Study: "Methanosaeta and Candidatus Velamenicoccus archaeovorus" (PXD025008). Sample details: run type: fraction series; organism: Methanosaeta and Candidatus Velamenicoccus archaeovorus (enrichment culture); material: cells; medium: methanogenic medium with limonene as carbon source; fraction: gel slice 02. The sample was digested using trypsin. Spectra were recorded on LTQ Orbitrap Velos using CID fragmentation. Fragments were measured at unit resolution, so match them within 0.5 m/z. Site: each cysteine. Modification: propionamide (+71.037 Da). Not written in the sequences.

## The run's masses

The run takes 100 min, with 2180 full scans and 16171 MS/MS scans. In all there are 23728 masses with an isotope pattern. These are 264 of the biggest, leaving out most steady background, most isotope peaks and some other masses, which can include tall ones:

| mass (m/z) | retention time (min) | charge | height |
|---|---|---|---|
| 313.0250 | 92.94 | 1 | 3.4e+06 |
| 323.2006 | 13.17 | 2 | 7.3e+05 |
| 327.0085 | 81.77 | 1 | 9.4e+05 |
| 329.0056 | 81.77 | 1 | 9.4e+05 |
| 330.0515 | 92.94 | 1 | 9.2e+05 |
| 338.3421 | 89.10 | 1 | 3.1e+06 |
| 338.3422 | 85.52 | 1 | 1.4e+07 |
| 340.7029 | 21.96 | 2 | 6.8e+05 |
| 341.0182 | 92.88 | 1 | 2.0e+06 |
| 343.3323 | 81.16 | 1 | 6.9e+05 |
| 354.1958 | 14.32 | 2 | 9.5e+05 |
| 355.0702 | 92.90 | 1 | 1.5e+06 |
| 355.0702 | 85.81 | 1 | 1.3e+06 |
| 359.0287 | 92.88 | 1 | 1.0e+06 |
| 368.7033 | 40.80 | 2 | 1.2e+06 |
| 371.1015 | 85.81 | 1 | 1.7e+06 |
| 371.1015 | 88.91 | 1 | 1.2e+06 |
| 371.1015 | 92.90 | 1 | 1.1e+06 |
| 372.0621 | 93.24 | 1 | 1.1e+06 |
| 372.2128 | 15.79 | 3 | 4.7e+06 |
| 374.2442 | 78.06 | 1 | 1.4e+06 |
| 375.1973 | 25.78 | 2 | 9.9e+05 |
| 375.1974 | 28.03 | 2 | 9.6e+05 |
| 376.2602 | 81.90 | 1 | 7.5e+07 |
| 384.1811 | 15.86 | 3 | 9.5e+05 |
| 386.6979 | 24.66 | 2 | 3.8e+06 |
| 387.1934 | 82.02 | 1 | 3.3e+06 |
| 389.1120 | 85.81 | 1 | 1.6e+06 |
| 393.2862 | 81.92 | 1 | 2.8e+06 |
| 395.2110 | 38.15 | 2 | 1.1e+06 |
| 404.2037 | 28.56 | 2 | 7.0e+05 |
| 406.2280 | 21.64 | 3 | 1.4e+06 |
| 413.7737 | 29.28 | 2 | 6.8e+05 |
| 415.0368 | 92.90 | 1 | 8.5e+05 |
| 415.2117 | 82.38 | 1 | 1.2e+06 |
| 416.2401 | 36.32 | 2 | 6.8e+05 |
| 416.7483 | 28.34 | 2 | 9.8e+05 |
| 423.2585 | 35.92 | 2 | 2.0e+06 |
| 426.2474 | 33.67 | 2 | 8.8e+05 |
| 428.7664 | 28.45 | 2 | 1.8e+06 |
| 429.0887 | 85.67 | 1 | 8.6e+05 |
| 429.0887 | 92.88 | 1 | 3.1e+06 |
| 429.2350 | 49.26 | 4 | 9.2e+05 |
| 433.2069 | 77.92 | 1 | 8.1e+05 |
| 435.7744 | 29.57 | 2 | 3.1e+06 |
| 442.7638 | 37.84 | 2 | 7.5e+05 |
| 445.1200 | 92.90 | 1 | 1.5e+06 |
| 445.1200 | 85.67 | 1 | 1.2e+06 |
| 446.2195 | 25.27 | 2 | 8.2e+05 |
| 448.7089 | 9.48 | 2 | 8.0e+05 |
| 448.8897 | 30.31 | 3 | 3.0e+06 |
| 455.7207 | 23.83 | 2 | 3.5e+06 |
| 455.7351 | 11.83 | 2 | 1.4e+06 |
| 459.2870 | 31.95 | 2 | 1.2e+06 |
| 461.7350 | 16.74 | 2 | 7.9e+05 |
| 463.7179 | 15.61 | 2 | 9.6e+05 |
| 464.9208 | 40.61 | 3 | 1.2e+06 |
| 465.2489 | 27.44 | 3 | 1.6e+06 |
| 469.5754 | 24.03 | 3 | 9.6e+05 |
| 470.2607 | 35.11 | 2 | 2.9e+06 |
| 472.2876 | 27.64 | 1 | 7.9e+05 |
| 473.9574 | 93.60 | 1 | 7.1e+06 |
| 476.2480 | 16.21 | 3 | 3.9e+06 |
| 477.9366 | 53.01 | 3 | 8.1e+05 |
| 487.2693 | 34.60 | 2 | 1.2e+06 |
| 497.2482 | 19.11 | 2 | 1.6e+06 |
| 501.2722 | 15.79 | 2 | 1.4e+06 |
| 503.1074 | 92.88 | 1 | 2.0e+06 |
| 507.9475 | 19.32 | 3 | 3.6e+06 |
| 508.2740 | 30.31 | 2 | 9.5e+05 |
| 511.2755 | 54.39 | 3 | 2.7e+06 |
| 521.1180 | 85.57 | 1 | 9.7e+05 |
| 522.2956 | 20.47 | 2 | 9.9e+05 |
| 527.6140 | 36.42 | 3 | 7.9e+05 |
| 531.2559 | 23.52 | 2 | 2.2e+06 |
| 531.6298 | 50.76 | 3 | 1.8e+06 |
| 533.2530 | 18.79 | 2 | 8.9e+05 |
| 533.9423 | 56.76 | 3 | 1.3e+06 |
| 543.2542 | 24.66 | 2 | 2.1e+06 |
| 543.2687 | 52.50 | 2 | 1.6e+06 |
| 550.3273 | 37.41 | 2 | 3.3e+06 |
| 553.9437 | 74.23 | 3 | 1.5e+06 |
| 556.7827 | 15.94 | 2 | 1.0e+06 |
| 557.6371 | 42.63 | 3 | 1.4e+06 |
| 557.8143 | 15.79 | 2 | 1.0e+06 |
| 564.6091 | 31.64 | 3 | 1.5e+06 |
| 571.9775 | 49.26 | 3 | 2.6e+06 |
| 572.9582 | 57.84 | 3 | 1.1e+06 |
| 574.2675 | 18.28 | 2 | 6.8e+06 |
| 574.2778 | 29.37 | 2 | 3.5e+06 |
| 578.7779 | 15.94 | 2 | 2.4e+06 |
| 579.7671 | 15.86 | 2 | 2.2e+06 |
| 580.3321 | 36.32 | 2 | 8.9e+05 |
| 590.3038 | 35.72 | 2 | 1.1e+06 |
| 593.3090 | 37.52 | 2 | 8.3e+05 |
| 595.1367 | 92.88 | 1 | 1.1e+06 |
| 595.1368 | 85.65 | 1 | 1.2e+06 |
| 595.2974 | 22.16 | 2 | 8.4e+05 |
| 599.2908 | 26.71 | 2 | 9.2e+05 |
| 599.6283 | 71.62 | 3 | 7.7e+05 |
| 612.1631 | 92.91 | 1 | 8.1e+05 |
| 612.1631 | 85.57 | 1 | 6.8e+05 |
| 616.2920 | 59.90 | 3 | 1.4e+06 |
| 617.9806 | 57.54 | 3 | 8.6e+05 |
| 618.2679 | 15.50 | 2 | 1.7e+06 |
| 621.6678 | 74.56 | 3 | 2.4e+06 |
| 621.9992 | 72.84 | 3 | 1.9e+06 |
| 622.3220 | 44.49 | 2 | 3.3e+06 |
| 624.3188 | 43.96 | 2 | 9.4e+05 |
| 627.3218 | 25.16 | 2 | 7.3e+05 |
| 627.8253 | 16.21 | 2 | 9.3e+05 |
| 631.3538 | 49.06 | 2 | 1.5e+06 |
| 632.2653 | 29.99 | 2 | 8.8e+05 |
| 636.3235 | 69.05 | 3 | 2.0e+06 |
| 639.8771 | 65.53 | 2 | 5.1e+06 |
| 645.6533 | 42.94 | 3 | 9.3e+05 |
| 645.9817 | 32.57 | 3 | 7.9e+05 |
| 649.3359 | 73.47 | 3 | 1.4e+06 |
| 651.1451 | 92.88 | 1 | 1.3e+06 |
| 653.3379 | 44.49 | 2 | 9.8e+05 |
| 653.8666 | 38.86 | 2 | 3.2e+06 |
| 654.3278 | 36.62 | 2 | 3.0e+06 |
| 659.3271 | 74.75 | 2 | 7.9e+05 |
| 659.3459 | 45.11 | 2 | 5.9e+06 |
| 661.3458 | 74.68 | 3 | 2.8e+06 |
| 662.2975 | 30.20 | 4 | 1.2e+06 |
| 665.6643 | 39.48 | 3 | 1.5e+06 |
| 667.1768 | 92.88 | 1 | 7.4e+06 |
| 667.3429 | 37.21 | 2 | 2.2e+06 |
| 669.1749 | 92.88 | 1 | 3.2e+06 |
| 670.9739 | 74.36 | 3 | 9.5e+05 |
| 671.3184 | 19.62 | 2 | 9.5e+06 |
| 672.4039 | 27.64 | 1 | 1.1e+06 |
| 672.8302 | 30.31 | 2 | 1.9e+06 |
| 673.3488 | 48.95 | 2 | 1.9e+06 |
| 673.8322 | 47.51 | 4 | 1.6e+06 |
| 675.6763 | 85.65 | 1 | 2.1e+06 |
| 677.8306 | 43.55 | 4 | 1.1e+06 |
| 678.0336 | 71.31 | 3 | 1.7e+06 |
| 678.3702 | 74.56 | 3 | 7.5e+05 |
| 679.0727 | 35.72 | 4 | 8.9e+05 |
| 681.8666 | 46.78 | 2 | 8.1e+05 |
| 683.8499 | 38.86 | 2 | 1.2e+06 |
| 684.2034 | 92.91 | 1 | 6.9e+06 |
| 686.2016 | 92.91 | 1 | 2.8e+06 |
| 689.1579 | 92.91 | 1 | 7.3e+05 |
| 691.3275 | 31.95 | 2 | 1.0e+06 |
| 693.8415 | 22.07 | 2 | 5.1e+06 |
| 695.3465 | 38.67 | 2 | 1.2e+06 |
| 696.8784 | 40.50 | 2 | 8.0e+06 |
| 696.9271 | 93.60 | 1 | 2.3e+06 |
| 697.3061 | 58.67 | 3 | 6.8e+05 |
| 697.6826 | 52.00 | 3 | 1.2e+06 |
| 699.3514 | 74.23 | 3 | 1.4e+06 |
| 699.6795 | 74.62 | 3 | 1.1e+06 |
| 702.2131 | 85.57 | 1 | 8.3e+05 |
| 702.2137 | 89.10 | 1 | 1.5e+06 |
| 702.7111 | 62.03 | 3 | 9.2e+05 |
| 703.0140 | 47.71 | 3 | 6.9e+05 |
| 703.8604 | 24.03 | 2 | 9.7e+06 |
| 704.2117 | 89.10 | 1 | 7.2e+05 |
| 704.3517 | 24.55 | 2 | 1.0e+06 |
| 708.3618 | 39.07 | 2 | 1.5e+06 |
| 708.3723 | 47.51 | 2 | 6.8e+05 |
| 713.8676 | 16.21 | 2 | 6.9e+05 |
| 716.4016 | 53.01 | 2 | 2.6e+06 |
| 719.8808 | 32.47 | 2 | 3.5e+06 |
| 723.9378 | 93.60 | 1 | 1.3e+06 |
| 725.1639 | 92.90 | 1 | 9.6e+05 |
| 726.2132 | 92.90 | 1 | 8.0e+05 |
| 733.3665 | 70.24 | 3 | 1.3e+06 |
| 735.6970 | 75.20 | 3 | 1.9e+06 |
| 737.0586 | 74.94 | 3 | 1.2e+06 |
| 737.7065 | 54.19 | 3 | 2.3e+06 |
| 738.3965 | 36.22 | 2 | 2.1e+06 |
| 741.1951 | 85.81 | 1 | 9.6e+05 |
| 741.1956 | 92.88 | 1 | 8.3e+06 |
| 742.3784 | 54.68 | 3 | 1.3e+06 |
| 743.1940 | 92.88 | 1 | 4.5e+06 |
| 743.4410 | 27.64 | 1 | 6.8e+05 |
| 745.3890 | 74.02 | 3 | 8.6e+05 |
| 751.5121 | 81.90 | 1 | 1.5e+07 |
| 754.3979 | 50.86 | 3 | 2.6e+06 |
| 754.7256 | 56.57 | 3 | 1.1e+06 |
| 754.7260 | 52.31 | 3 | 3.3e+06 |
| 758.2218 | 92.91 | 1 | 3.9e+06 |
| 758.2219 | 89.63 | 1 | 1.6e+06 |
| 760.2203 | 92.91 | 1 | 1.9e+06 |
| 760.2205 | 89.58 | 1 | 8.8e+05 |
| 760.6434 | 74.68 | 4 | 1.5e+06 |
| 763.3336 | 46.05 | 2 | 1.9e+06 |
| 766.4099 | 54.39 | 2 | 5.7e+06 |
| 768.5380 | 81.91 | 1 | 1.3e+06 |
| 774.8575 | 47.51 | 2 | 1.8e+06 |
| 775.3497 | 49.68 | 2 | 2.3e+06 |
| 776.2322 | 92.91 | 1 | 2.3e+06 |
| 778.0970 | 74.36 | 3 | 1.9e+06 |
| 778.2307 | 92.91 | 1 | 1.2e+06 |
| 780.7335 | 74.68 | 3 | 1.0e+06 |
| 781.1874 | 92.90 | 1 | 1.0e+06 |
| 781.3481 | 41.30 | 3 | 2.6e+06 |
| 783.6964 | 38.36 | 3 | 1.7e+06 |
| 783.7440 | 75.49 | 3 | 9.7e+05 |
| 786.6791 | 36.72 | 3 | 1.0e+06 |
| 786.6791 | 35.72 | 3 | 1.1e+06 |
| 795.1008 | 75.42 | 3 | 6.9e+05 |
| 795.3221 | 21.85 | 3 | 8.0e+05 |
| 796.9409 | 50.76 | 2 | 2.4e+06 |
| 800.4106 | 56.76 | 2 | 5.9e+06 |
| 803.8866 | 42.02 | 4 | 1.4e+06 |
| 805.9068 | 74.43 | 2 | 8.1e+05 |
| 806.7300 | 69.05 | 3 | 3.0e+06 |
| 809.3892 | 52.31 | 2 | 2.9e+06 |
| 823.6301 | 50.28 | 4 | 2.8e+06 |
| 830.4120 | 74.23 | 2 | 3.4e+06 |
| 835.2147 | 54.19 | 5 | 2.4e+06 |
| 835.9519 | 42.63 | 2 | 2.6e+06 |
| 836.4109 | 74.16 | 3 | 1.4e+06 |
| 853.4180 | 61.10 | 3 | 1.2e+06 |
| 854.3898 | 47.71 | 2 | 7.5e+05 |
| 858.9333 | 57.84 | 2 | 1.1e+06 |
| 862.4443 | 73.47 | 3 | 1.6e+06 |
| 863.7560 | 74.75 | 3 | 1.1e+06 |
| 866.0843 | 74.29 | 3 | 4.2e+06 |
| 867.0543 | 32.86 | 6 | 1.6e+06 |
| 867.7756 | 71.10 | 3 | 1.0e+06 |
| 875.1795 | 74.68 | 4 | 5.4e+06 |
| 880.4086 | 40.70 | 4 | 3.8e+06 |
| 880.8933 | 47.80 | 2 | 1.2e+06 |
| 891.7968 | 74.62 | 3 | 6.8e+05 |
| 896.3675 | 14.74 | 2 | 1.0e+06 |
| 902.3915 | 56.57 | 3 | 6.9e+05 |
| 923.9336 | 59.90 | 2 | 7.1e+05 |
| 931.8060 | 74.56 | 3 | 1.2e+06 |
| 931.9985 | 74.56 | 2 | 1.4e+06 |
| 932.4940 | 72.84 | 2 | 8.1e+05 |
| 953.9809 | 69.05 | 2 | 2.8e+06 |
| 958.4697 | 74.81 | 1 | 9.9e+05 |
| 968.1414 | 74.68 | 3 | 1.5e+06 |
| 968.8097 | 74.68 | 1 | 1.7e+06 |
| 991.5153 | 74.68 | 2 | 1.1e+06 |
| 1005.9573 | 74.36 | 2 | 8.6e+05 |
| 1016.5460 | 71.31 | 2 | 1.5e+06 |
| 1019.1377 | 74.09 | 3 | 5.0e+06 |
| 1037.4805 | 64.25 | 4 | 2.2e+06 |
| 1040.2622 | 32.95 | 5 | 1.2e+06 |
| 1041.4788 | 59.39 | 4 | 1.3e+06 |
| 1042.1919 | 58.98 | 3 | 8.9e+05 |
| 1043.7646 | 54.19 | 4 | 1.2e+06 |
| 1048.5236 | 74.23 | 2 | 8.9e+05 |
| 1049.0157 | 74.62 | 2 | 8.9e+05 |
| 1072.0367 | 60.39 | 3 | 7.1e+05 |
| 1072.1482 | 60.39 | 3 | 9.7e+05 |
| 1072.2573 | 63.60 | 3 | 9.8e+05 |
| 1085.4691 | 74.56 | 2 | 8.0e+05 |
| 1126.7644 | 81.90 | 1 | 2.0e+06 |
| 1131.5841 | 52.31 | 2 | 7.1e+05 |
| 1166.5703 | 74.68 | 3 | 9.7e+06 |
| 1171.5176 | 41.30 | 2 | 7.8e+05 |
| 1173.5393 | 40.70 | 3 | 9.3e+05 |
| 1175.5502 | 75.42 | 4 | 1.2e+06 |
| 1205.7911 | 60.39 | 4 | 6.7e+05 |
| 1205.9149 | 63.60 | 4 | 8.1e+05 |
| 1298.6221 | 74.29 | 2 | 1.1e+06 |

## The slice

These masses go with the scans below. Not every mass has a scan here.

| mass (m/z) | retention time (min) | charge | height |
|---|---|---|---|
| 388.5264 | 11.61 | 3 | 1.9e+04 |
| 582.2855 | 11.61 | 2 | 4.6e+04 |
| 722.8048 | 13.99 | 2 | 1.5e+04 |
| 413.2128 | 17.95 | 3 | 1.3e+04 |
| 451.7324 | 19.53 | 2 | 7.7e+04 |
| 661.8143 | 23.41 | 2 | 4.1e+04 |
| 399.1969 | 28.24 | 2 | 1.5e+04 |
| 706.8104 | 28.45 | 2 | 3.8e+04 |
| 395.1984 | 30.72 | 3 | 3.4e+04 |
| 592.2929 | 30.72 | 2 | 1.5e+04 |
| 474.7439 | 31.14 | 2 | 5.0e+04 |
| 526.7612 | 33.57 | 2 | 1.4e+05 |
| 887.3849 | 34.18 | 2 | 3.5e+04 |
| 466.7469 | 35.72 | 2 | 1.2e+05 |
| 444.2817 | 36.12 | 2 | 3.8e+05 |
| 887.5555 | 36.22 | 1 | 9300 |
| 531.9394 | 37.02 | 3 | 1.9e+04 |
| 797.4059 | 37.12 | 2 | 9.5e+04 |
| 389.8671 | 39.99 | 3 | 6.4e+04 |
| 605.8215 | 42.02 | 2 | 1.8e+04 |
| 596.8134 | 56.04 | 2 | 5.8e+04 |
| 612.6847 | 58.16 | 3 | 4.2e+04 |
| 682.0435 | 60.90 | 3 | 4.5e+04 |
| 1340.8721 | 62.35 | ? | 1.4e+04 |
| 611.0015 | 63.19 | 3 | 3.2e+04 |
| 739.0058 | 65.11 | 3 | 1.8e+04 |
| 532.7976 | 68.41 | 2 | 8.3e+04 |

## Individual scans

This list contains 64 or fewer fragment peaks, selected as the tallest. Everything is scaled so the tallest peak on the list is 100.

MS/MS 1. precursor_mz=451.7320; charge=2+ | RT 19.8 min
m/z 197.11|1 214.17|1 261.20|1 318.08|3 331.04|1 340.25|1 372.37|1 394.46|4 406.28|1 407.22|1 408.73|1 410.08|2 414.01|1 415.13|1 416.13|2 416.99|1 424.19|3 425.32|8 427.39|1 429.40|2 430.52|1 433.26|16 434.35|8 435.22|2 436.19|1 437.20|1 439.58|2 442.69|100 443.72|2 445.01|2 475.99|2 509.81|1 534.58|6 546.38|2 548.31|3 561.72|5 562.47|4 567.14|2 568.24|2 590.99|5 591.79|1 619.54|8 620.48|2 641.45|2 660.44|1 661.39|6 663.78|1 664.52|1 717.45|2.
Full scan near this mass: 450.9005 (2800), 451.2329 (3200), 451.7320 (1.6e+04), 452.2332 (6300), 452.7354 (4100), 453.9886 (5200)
First choice: QIDIDGNK
Confidence in the match: 85%
Labelled peaks:
ion	m/z
y3+	318.08
y4+	433.26
precursor-H2O++	442.69
b5-NH3+	568.24
y6+	661.39

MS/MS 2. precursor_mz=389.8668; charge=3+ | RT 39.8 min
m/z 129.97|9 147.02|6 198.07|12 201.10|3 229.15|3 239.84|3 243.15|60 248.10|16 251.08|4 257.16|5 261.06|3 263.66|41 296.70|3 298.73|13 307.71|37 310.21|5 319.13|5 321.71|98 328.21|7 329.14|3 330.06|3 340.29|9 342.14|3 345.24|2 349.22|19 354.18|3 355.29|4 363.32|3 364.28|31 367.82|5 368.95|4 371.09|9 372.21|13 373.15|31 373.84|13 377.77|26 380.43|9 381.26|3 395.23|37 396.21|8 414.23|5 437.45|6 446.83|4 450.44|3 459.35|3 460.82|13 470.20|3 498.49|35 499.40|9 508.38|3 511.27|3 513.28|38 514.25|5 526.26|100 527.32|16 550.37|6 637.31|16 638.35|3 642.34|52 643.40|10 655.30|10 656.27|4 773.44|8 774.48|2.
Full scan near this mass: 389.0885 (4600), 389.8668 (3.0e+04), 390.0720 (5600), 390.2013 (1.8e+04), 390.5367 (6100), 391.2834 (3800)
First choice: LHYVEMFTK
Confidence in the match: 99%
Labelled peaks:
ion	m/z
y1+	147.02
y3++	198.07
y2+	248.10
b2+	251.08
b4++	257.16
y4++	263.66
b5++	321.71
y5++	328.21
y6++	377.77
y3+	395.23
b3+	414.23
y7++	459.35
b7++	460.82
b8++	511.27
b4+	513.28
b4+ iso1	514.25
y4+	526.26
y4+ iso1	527.32
y5-H2O+	637.31
y5-H2O+ iso1	638.35
b5+	642.34
b5+ iso1	643.40
y5+	655.30
y5+ iso1	656.27
b6+	773.44
b6+ iso1	774.48

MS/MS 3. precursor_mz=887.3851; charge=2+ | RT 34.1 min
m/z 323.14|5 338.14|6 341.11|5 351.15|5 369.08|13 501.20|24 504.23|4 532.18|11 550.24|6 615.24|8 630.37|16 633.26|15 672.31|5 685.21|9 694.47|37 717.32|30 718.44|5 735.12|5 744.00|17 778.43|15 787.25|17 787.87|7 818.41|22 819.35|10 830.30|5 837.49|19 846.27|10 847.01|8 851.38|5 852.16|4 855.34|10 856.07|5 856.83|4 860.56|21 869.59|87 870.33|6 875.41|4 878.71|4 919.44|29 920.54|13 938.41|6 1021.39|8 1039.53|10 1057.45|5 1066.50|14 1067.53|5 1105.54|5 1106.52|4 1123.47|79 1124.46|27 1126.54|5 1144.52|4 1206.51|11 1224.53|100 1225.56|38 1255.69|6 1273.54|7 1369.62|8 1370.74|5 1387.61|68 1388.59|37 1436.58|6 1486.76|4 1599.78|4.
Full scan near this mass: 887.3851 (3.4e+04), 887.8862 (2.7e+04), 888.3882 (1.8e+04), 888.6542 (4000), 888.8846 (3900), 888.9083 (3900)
First choice: EASVYTGM(+15.99)TTSEYYR
Confidence in the match: 99%
Labelled peaks:
ion	m/z
y2+	338.14
b4-H2O+	369.08
y3+	501.20
b5-H2O+	532.18
b5+	550.24
y4+	630.37
b6-H2O+	633.26
y11++	694.47
y5+	717.32
y5+ iso1	718.44
y12++	744.00
y13-H2O++	778.43
y13++	787.25
y6+	818.41
y6+ iso1	819.35
b8-H2O+	837.49
b8+	855.34
y7+	919.44
y7+ iso1	920.54
b9-H2O+	938.41
b10-H2O+	1039.53
b10+	1057.45
y8+	1066.50
y8+ iso1	1067.53
y9-H2O+	1105.54
y9+	1123.47
y9+ iso1	1124.46
b11-H2O+	1126.54
b11+	1144.52
y10-H2O+	1206.51
y10+	1224.53
y10+ iso1	1225.56
b12+	1273.54
y11-H2O+	1369.62
y11-H2O+ iso1	1370.74
y11+	1387.61
y11+ iso1	1388.59
b13+	1436.58
y12+	1486.76
b14+	1599.78

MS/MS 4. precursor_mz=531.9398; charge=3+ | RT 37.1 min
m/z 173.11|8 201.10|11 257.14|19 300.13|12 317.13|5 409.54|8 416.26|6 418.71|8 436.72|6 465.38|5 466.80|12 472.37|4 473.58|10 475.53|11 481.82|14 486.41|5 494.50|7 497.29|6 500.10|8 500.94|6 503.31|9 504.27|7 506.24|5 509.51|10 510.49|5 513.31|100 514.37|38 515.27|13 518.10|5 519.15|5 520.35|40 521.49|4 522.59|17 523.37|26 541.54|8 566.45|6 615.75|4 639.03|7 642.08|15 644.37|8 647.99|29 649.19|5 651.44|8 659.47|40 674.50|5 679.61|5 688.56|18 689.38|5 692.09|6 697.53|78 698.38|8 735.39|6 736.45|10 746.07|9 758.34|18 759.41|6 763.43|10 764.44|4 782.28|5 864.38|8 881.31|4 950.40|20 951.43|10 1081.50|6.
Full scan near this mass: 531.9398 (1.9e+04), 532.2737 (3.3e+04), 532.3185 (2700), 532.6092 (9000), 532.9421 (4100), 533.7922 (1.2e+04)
First choice: SIVYANTSNMPVAAR
Confidence in the match: 99%
Labelled peaks:
ion	m/z
a2+	173.11
b2+	201.10
y5++	257.14
b3+	300.13
y3+	317.13
y4+	416.26
b8++	418.71
b9-H2O++	466.80
y9++	473.58
b9++	475.53
a5+	506.24
y5+	513.31
y5+ iso1	514.37
b10++	541.54
y11++	566.45
y6+	644.37
y12++	647.99
y13++	697.53
y7+	758.34
y7+ iso1	759.41
b9+	950.40
b9+ iso1	951.43
b10+	1081.50

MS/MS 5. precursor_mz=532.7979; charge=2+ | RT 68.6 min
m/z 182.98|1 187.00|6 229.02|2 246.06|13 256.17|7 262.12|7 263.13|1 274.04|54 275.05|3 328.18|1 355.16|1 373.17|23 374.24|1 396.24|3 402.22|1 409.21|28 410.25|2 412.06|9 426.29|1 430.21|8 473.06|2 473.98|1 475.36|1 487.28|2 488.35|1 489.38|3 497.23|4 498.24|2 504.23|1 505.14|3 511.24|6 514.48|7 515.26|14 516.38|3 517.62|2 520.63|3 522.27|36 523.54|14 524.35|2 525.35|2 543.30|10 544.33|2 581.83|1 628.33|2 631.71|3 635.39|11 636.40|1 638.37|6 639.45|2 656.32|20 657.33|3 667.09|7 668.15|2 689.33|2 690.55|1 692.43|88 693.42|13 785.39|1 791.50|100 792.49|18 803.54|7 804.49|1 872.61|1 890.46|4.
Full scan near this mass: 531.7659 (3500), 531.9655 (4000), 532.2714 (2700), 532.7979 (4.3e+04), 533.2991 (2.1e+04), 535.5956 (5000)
First choice: SWVGLIFSR
Confidence in the match: 99%
Labelled peaks:
ion	m/z
a2+	246.06
b2-H2O+	256.17
y2+	262.12
b2+	274.04
b3+	373.17
b3+ iso1	374.24
y7++	396.24
y3+	409.21
y3+ iso1	410.25
b4-H2O+	412.06
b4+	430.21
y8++	489.38
a5+	515.26
y4+	522.27
precursor-H2O++	523.54
b5+	543.30
b5+ iso1	544.33
y5+	635.39
y5+ iso1	636.40
b6-H2O+	638.37
b6-H2O+ iso1	639.45
b6+	656.32
b6+ iso1	657.33
y6+	692.43
y6+ iso1	693.42
y7+	791.50
y7+ iso1	792.49
b7+	803.54
b7+ iso1	804.49
b8+	890.46

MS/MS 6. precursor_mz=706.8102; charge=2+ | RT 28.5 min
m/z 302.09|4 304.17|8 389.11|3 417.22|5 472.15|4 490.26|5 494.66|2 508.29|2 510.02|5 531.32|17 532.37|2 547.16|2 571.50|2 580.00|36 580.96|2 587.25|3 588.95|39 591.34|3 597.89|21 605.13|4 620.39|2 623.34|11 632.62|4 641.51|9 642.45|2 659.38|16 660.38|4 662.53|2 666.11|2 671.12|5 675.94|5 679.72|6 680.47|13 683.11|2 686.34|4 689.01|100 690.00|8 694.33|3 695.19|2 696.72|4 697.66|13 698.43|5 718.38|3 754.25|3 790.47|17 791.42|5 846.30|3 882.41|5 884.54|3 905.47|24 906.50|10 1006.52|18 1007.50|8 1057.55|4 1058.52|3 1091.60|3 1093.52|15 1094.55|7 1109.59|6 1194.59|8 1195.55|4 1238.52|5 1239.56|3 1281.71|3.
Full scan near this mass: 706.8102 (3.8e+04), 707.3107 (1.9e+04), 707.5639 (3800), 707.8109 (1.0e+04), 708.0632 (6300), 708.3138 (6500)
First choice: MSTSTDMQNIER
Confidence in the match: 99%
Labelled peaks:
ion	m/z
b3-H2O+	302.09
y2+	304.17
b4-H2O+	389.11
y3+	417.22
b5-H2O+	490.26
b5+	508.29
y4+	531.32
y4+ iso1	532.37
y10-H2O++	588.95
y10++	597.89
b6+	623.34
y11++	641.51
y5+	659.38
y5+ iso1	660.38
precursor-H2O++	697.66
b7+	754.25
y6+	790.47
y6+ iso1	791.42
b8+	882.41
y7+	905.47
y7+ iso1	906.50
y8+	1006.52
y8+ iso1	1007.50
y9+	1093.52
y9+ iso1	1094.55
b10+	1109.59
y10+	1194.59
y10+ iso1	1195.55
b11+	1238.52
b11+ iso1	1239.56
y11+	1281.71

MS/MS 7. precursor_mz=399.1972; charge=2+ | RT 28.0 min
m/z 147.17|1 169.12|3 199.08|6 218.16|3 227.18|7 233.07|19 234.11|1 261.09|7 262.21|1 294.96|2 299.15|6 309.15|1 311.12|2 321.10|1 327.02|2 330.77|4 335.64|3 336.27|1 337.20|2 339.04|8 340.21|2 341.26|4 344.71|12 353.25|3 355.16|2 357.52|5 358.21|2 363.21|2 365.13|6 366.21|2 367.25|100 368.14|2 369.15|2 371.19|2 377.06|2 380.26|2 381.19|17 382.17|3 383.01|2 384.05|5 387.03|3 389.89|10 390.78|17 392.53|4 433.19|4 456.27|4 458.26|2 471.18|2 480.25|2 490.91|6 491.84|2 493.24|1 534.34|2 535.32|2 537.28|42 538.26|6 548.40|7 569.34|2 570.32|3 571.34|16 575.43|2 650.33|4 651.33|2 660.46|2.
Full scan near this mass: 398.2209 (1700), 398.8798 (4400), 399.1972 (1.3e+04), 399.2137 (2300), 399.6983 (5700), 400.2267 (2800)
First choice: M(+15.99)LGDFAK
Confidence in the match: 99%
Labelled peaks:
ion	m/z
y2+	218.16
a2+	233.07
b2+	261.09
y3+	365.13
y3+ iso1	366.21
precursor-H2O++	389.89
b4+	433.19
y4+	480.25
y5+	537.28
y5+ iso1	538.26
y6+	650.33

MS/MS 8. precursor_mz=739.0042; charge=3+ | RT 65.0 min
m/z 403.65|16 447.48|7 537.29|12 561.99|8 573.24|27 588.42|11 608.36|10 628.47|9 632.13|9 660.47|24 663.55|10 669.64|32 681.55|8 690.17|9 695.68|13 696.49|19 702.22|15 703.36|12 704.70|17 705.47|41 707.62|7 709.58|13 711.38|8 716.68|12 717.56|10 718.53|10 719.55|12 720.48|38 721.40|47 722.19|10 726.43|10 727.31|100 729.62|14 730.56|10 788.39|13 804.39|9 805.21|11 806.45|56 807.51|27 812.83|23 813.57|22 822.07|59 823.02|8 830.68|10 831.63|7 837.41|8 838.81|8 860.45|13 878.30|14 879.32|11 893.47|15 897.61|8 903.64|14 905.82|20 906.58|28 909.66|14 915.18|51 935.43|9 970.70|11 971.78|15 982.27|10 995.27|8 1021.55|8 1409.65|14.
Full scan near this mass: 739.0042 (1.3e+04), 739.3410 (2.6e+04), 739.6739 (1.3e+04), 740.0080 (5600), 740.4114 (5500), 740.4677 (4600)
First choice: none found

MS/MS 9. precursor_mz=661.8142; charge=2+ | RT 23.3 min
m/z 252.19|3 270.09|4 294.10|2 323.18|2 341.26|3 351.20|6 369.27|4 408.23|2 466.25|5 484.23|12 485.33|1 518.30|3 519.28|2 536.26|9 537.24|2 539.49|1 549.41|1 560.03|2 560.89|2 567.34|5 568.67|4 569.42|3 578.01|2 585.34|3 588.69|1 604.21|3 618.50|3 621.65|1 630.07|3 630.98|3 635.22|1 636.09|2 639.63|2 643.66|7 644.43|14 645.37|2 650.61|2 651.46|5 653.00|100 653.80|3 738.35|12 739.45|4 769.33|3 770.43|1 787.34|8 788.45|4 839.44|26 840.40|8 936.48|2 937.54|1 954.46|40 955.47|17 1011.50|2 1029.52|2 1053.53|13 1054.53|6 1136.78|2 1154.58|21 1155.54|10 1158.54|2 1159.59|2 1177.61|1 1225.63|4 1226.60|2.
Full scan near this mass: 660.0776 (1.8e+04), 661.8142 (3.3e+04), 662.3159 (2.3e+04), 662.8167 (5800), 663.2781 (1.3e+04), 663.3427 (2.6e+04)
First choice: PATVDTSDQNFK
Confidence in the match: 99%
Labelled peaks:
ion	m/z
b3-H2O+	252.19
b3+	270.09
a4+	341.26
b4-H2O+	351.20
b4+	369.27
y3+	408.23
b5-H2O+	466.25
b5+	484.23
b5+ iso1	485.33
y4+	536.26
y4+ iso1	537.24
b6-H2O+	567.34
y10++	578.01
b6+	585.34
a7+	644.43
y5+	651.46
precursor-H2O++	653.00
y6+	738.35
y6+ iso1	739.45
b8-H2O+	769.33
b8-H2O+ iso1	770.43
b8+	787.34
b8+ iso1	788.45
y7+	839.44
y7+ iso1	840.40
y8-H2O+	936.48
y8-H2O+ iso1	937.54
y8+	954.46
y8+ iso1	955.47
b10-H2O+	1011.50
b10+	1029.52
y9+	1053.53
y9+ iso1	1054.53
y10+	1154.58
y10+ iso1	1155.54
b11-H2O+	1158.54
y11+	1225.63
y11+ iso1	1226.60

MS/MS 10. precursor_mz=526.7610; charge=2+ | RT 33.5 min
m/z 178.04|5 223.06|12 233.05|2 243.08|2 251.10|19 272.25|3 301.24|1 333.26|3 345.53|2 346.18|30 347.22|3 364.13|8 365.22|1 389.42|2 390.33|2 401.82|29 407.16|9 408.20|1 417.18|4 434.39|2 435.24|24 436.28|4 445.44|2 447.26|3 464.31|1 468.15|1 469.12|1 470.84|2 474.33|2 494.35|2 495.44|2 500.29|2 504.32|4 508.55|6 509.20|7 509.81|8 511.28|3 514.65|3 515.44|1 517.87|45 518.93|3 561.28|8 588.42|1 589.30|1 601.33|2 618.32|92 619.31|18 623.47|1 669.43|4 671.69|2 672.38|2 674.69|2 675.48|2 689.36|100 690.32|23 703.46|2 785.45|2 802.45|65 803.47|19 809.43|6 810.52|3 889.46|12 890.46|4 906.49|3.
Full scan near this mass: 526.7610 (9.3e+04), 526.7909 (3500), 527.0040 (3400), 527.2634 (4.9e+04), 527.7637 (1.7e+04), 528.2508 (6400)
First choice: YSIAGNNWK
Confidence in the match: 99%
Labelled peaks:
ion	m/z
a2+	223.06
b2-H2O+	233.05
b2+	251.10
y2+	333.26
b3-H2O+	346.18
b3+	364.13
b3+ iso1	365.22
y7++	401.82
a4+	407.16
b4-H2O+	417.18
b4+	435.24
b4+ iso1	436.28
y3+	447.26
b5-H2O+	474.33
precursor-H2O++	517.87
y4+	561.28
y5+	618.32
y5+ iso1	619.31
y6+	689.36
y6+ iso1	690.32
b7-NH3+	703.46
y7+	802.45
y7+ iso1	803.47
y8+	889.46
y8+ iso1	890.46
b8+	906.49

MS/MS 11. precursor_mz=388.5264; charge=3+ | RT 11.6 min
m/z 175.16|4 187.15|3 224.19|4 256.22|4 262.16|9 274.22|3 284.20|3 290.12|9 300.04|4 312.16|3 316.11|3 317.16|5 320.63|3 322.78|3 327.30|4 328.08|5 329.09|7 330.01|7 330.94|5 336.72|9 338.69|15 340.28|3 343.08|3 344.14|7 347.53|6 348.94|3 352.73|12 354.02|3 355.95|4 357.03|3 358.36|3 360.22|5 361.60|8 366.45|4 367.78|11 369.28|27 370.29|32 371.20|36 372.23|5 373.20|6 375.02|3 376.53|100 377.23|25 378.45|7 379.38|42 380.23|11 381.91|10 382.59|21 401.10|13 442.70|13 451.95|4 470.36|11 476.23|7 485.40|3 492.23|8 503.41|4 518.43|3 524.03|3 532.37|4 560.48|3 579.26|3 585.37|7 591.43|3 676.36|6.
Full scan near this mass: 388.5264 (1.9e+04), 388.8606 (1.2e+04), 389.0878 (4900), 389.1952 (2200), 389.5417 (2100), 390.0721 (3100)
First choice: RVLTDSDDSR
Confidence in the match: 99%
Labelled peaks:
ion	m/z
y1+	175.16
b2+	256.22
y2+	262.16
y5++	290.12
b6++	336.72
y6-H2O++	338.69
b3+	369.28
y3+	377.23
precursor-H2O+++	382.59
b8-H2O++	442.70
b4+	470.36
y4+	492.23
y5+	579.26
b5+	585.37

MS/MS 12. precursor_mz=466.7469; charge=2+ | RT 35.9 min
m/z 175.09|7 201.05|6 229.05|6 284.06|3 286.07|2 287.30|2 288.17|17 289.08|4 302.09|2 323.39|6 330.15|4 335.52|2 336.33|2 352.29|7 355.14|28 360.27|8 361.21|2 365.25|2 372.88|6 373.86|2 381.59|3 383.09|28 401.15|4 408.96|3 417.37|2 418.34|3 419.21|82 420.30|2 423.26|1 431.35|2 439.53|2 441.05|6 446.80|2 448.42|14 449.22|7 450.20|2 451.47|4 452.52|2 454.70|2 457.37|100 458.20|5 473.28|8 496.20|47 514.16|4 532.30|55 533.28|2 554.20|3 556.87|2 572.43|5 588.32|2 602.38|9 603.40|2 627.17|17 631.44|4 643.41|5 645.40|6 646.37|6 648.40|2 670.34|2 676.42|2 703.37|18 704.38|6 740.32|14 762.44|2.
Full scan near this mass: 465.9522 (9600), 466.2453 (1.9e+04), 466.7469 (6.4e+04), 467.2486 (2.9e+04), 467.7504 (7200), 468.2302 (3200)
First choice: EGDVLMIR
Confidence in the match: 99%
Labelled peaks:
ion	m/z
y1+	175.09
b3-H2O+	284.06
y2+	288.17
b3+	302.09
b4-H2O+	383.09
b4+	401.15
y3+	419.21
y3+ iso1	420.30
precursor-H2O++	457.37
b5-H2O+	496.20
b5+	514.16
y4+	532.30
y4+ iso1	533.28
b6-H2O+	627.17
y5+	631.44
b6+	645.40
b7-H2O+	740.32

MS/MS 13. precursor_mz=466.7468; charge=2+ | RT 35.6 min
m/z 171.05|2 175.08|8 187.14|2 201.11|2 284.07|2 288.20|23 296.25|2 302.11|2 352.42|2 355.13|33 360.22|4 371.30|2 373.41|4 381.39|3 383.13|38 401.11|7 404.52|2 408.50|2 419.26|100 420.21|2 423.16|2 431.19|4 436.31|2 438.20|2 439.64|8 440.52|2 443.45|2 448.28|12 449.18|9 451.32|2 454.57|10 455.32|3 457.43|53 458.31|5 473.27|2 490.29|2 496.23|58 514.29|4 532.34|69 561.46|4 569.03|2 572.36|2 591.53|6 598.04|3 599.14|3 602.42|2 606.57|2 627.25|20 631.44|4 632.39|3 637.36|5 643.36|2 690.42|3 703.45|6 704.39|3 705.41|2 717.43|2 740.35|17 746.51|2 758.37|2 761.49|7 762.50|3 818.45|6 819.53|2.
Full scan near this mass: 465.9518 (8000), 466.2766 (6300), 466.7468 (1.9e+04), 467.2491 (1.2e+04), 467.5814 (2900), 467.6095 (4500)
The same precursor as scan 12 and at about the same time. The peaks in common include that scan's b3+, b4+, b5+, y1+, y2+, y3+, y4+ and y5+.
First choice: EGDVLMIR
Confidence in the match: 99%
Labelled peaks:
ion	m/z
y1+	175.08
b3-H2O+	284.07
y2+	288.20
b3+	302.11
b4-H2O+	383.13
b4+	401.11
y3+	419.26
y3+ iso1	420.21
precursor-H2O++	457.43
b5-H2O+	496.23
b5+	514.29
y4+	532.34
b6-H2O+	627.25
y5+	631.44
b7-H2O+	740.35
y6+	746.51
b7+	758.37

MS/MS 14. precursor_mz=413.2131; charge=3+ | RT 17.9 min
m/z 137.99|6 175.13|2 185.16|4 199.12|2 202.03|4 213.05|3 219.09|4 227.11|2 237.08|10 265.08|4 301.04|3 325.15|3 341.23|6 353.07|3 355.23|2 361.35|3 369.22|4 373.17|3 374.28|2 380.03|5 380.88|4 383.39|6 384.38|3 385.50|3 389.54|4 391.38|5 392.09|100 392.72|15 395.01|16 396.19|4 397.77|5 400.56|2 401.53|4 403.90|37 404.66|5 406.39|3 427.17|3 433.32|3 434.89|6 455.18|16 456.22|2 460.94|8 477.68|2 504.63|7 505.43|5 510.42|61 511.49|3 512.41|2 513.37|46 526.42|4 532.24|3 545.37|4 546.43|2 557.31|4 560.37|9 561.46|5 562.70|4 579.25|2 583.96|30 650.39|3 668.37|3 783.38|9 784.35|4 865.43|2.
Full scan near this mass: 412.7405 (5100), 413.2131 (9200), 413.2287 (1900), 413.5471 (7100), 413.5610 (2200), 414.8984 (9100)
First choice: AM(+15.99)VHPEIAPEK
Confidence in the match: 99%
Labelled peaks:
ion	m/z
b2+	219.09
y3+	373.17
y7++	392.09
b4+	455.18
b4+ iso1	456.22
y8++	460.94
y9++	510.42
y5+	557.31
y10++	583.96
y7+	783.38
y7+ iso1	784.35
b8+	865.43

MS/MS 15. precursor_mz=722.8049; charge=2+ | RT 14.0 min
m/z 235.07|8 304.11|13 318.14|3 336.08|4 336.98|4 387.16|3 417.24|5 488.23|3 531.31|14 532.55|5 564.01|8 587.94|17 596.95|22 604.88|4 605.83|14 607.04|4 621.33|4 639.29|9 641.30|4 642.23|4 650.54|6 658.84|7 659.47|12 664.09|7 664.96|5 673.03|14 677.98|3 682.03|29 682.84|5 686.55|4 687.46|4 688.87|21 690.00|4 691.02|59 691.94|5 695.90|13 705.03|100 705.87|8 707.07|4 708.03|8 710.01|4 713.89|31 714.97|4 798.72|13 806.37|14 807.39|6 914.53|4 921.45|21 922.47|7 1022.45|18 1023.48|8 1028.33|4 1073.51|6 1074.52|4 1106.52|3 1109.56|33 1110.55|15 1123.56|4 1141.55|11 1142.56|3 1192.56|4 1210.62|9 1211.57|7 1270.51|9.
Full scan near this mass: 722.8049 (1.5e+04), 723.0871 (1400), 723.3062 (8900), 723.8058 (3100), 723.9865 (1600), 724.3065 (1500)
Relative to scan 6, this peptide measures about 31.99 Da heavier. Shared peaks include that scan's y2+, y3+, y4+ and y5+. Shifted by that mass: that scan's b10+ to 1141.55, b11+ to 1270.51.
First choice: M(+15.99)STSTDM(+15.99)QNIER
Confidence in the match: 99%
Labelled peaks:
ion	m/z
b2+	235.07
y2+	304.11
b3-H2O+	318.14
b3+	336.08
y3+	417.24
y4+	531.31
y10-H2O++	596.95
y10++	605.83
b6-H2O+	621.33
b6+	639.29
y5-H2O+	641.30
y5+	659.47
precursor-H2O++	713.89
y6+	806.37
y6+ iso1	807.39
y7+	921.45
y7+ iso1	922.47
y8+	1022.45
y8+ iso1	1023.48
b9+	1028.33
y9+	1109.56
y9+ iso1	1110.55
b10-H2O+	1123.56
b10+	1141.55
b10+ iso1	1142.56
y10-H2O+	1192.56
y10+	1210.62
y10+ iso1	1211.57
b11+	1270.51

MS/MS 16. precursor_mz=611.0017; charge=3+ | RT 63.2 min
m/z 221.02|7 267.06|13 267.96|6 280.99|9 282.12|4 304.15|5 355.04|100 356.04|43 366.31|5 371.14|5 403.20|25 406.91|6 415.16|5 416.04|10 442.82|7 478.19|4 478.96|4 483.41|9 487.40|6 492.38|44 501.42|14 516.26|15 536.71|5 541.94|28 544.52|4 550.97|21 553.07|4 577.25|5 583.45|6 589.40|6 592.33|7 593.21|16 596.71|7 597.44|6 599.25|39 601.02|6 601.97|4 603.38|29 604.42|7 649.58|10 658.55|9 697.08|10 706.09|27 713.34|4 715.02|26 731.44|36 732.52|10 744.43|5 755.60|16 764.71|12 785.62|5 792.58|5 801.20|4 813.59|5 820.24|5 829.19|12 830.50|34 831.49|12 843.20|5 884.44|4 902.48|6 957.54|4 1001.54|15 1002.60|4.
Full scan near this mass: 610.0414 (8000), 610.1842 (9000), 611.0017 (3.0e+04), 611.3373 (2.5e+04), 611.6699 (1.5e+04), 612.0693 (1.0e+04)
First choice: KN(+0.98)GATGTIGTVVQSLVER
Confidence in the match: 80%
Labelled peaks:
ion	m/z
y2+	304.15
y6++	366.31
y3+	403.20
y7++	416.04
b11-H2O++	492.38
b11++	501.42
y4+	516.26
b12-H2O++	541.94
y10++	544.52
b12++	550.97
y11++	601.02
y5+	603.38
y5+ iso1	604.42
b14-H2O++	649.58
b14++	658.55
b15-H2O++	706.09
b15++	715.02
y6+	731.44
y6+ iso1	732.52
b8+	744.43
b16-H2O++	755.60
b16++	764.71
b17++	829.19
y7+	830.50
y7+ iso1	831.49
b10-H2O+	884.44
b10+	902.48
b11+	1001.54
b11+ iso1	1002.60

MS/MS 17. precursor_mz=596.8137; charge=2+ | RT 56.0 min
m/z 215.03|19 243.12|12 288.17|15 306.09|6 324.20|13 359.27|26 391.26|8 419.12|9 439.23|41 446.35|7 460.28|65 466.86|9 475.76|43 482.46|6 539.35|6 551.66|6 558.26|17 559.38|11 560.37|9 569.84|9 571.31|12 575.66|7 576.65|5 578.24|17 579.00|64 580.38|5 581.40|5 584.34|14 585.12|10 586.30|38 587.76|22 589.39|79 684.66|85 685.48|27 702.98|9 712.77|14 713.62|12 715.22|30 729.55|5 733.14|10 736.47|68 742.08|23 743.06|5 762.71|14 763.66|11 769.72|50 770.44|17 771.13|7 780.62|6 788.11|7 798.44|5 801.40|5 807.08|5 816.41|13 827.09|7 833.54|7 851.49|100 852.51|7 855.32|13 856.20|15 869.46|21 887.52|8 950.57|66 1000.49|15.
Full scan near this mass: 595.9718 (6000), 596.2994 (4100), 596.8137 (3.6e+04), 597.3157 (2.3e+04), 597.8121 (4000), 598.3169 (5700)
First choice: EIVDFETALR
Confidence in the match: 99%
Labelled peaks:
ion	m/z
b2+	243.12
y2+	288.17
b3-H2O+	324.20
y3+	359.27
b4-H2O+	439.23
y4+	460.28
y8++	475.76
b5-H2O+	586.30
precursor-H2O++	587.76
y5+	589.39
y6+	736.47
b7-H2O+	816.41
y7-H2O+	833.54
y7+	851.49
y7+ iso1	852.51
b8-H2O+	887.52
y8+	950.57
b9-H2O+	1000.49

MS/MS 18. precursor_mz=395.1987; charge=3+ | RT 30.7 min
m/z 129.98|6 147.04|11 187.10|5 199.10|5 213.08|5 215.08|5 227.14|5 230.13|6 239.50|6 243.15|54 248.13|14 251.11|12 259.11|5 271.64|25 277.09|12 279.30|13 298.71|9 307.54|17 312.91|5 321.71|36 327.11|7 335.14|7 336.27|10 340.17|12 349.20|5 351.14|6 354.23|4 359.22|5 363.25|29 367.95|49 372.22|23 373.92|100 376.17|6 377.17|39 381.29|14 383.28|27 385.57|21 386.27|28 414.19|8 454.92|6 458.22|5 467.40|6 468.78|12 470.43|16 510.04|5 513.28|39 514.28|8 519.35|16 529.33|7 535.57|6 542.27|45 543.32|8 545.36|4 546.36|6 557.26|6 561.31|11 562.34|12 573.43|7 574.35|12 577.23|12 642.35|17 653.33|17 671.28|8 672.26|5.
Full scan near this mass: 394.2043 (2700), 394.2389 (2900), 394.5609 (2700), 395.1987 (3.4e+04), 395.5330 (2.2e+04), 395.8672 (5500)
Compared with scan 2, this peptide measures about 16.00 Da heavier. The peaks in common include that scan's b2+, b3+, b4+, b5+, b5++, y1+ and y2+. Moved by the same mass, divided by the ion's charge: scan 2's b7++ to 468.78, b8++ to 519.35, y4+ to 542.27, y4++ to 271.64, y5+ to 671.28.
First choice: LHYVEM(+15.99)FTK
Confidence in the match: 99%
Labelled peaks:
ion	m/z
y1+	147.04
y2-H2O+	230.13
y2+	248.13
b2+	251.11
y4++	271.64
b5++	321.71
y5++	336.27
b3+	414.19
y7++	467.40
b7++	468.78
b4+	513.28
b4+ iso1	514.28
b8++	519.35
y4+	542.27
y4+ iso1	543.32
b5+	642.35
y5-H2O+	653.33
y5+	671.28

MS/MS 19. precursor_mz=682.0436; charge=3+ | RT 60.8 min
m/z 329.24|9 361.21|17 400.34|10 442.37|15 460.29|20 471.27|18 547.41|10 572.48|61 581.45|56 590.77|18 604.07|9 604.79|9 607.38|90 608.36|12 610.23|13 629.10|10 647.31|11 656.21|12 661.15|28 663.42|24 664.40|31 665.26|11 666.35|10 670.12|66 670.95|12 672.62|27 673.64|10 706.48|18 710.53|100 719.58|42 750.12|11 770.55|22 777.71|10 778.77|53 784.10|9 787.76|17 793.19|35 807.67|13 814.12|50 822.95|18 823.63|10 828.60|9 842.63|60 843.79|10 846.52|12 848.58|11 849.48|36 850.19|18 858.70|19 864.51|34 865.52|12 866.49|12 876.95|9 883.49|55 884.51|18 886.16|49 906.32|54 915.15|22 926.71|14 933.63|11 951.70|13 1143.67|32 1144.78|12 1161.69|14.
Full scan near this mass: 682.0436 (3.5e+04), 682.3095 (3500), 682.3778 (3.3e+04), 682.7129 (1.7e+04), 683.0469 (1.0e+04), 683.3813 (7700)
First choice: SQLAAGQNLPLSGTVFVSVR
Confidence in the match: 99%
Labelled peaks:
ion	m/z
b3+	329.24
y3+	361.21
b4+	400.34
y4-H2O+ or b9++	442.37
y4+	460.29
b5+	471.27
b11++	547.41
y11++	581.45
b12++	590.77
y5+	607.38
y5+ iso1	608.36
b14++	670.12
y6+	706.48
b15-H2O++	710.53
b15++	719.58
b8+	770.55
b16-H2O++	784.10
y15++	787.76
b16++	793.19
y16++	822.95
b17++	842.63
y8-H2O+	846.52
y17++	858.70
y8+	864.51
b18-H2O++	876.95
b9+	883.49
b9+ iso1	884.51
b18++	886.16
y18++	915.15
b19-H2O++	926.71
y11+	1161.69

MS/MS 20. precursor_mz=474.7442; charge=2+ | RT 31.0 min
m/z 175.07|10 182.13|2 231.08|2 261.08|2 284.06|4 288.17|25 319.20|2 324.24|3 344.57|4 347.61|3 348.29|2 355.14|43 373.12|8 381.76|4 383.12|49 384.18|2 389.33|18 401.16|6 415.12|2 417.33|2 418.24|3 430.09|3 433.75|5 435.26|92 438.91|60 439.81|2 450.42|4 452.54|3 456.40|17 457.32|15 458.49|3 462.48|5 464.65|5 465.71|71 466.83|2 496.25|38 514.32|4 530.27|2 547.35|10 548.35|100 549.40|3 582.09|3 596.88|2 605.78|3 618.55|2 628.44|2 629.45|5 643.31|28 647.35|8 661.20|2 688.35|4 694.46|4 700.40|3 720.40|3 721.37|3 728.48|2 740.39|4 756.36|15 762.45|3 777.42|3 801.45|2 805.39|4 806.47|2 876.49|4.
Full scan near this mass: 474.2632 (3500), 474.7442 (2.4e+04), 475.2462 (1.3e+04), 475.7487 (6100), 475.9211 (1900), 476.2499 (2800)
Relative to scan 12, this peptide measures about 15.99 Da heavier. The peaks in common include that scan's b4+, b5+, y1+ and y2+. Shifted by that mass: that scan's b6+ to 661.20, y3+ to 435.26, y4+ to 548.35, y5+ to 647.35.
First choice: EGDVLM(+15.99)IR
Confidence in the match: 99%
Labelled peaks:
ion	m/z
y1+	175.07
b3-H2O+	284.06
y2+	288.17
b4-H2O+	383.12
b4-H2O+ iso1	384.18
b4+	401.16
y3-NH3+	418.24
y3+	435.26
precursor-H2O++	465.71
b5-H2O+	496.25
b5+	514.32
y4+	548.35
y4+ iso1	549.40
b6-H2O+	643.31
y5+	647.35
b6+	661.20
b7-H2O+	756.36
y6+	762.45
y7-H2O+	801.45

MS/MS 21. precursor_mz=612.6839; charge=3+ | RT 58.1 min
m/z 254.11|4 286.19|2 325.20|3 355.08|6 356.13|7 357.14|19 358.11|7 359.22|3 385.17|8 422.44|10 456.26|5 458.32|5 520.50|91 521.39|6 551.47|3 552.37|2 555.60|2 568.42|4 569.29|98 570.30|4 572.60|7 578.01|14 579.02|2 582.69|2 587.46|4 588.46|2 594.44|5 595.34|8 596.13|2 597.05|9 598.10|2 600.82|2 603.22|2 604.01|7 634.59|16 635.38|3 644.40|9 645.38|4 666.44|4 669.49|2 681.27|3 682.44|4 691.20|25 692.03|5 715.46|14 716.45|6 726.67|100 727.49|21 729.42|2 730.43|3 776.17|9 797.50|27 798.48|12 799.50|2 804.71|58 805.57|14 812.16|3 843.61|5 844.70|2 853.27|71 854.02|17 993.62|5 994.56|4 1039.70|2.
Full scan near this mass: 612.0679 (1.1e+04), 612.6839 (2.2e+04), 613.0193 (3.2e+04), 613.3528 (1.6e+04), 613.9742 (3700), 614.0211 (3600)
First choice: MPGVAILDPVKAGEVAIR
Confidence in the match: 99%
Labelled peaks:
ion	m/z
b3+	286.19
a4+	357.14
b4+	385.17
y8++	422.44
b5+	456.26
y4+	458.32
y10++	520.50
b6+	569.29
y11++	578.01
y5+	587.46
b12++	597.05
y12++	634.59
y6+	644.40
y6+ iso1	645.38
b7+	682.44
y13++	691.20
y7+	715.46
y7+ iso1	716.45
y14++	726.67
y15++	776.17
b8+	797.50
b8+ iso1	798.48
y16++	804.71
y8+	843.61
y8+ iso1	844.70
y17++	853.27
b10+	993.62
b10+ iso1	994.56
y10+	1039.70

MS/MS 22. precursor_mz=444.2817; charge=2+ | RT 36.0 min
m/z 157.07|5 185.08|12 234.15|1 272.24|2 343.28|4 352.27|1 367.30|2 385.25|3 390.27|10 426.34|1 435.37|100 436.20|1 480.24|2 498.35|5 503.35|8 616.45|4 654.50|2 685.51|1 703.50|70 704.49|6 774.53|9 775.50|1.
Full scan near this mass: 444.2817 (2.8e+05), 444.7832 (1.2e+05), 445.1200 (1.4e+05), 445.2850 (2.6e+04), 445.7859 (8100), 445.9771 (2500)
First choice: IASLLGVSK
Confidence in the match: 99%
Labelled peaks:
ion	m/z
a2+	157.07
b2+	185.08
y2+	234.15
b3+	272.24
y7-H2O++	343.28
b4-H2O+	367.30
b4+	385.25
y4+	390.27
precursor-H2O++	435.37
b5+	498.35
y5+	503.35
y6+	616.45
b7+	654.50
y7+	703.50
y7+ iso1	704.49
y8+	774.53
y8+ iso1	775.50

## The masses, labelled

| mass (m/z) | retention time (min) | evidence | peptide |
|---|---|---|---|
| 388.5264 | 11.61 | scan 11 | RVLTDSDDSR |
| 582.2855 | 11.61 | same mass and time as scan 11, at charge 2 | RVLTDSDDSR |
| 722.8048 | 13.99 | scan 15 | M(+15.99)STSTDM(+15.99)QNIER |
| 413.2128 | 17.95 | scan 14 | AM(+15.99)VHPEIAPEK |
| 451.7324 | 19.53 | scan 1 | QIDIDGNK |
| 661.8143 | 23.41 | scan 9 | PATVDTSDQNFK |
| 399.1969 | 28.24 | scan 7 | M(+15.99)LGDFAK |
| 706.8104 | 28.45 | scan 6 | MSTSTDMQNIER |
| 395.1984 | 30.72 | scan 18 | LHYVEM(+15.99)FTK |
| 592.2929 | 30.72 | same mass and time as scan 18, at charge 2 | LHYVEM(+15.99)FTK |
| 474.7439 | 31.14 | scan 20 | EGDVLM(+15.99)IR |
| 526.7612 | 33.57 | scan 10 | YSIAGNNWK |
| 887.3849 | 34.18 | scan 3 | EASVYTGM(+15.99)TTSEYYR |
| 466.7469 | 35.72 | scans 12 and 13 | EGDVLMIR |
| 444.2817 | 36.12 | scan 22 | IASLLGVSK |
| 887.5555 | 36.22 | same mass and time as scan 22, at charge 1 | IASLLGVSK |
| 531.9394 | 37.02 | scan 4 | SIVYANTSNMPVAAR |
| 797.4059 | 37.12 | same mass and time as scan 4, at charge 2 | SIVYANTSNMPVAAR |
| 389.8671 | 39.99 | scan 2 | LHYVEMFTK |
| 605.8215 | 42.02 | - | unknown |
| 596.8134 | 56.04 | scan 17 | EIVDFETALR |
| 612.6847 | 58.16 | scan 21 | MPGVAILDPVKAGEVAIR |
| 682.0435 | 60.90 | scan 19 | SQLAAGQNLPLSGTVFVSVR |
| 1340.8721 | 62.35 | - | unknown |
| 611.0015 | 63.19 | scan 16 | KN(+0.98)GATGTIGTVVQSLVER (uncertain) |
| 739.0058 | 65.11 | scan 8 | unknown |
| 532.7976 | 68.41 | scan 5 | SWVGLIFSR |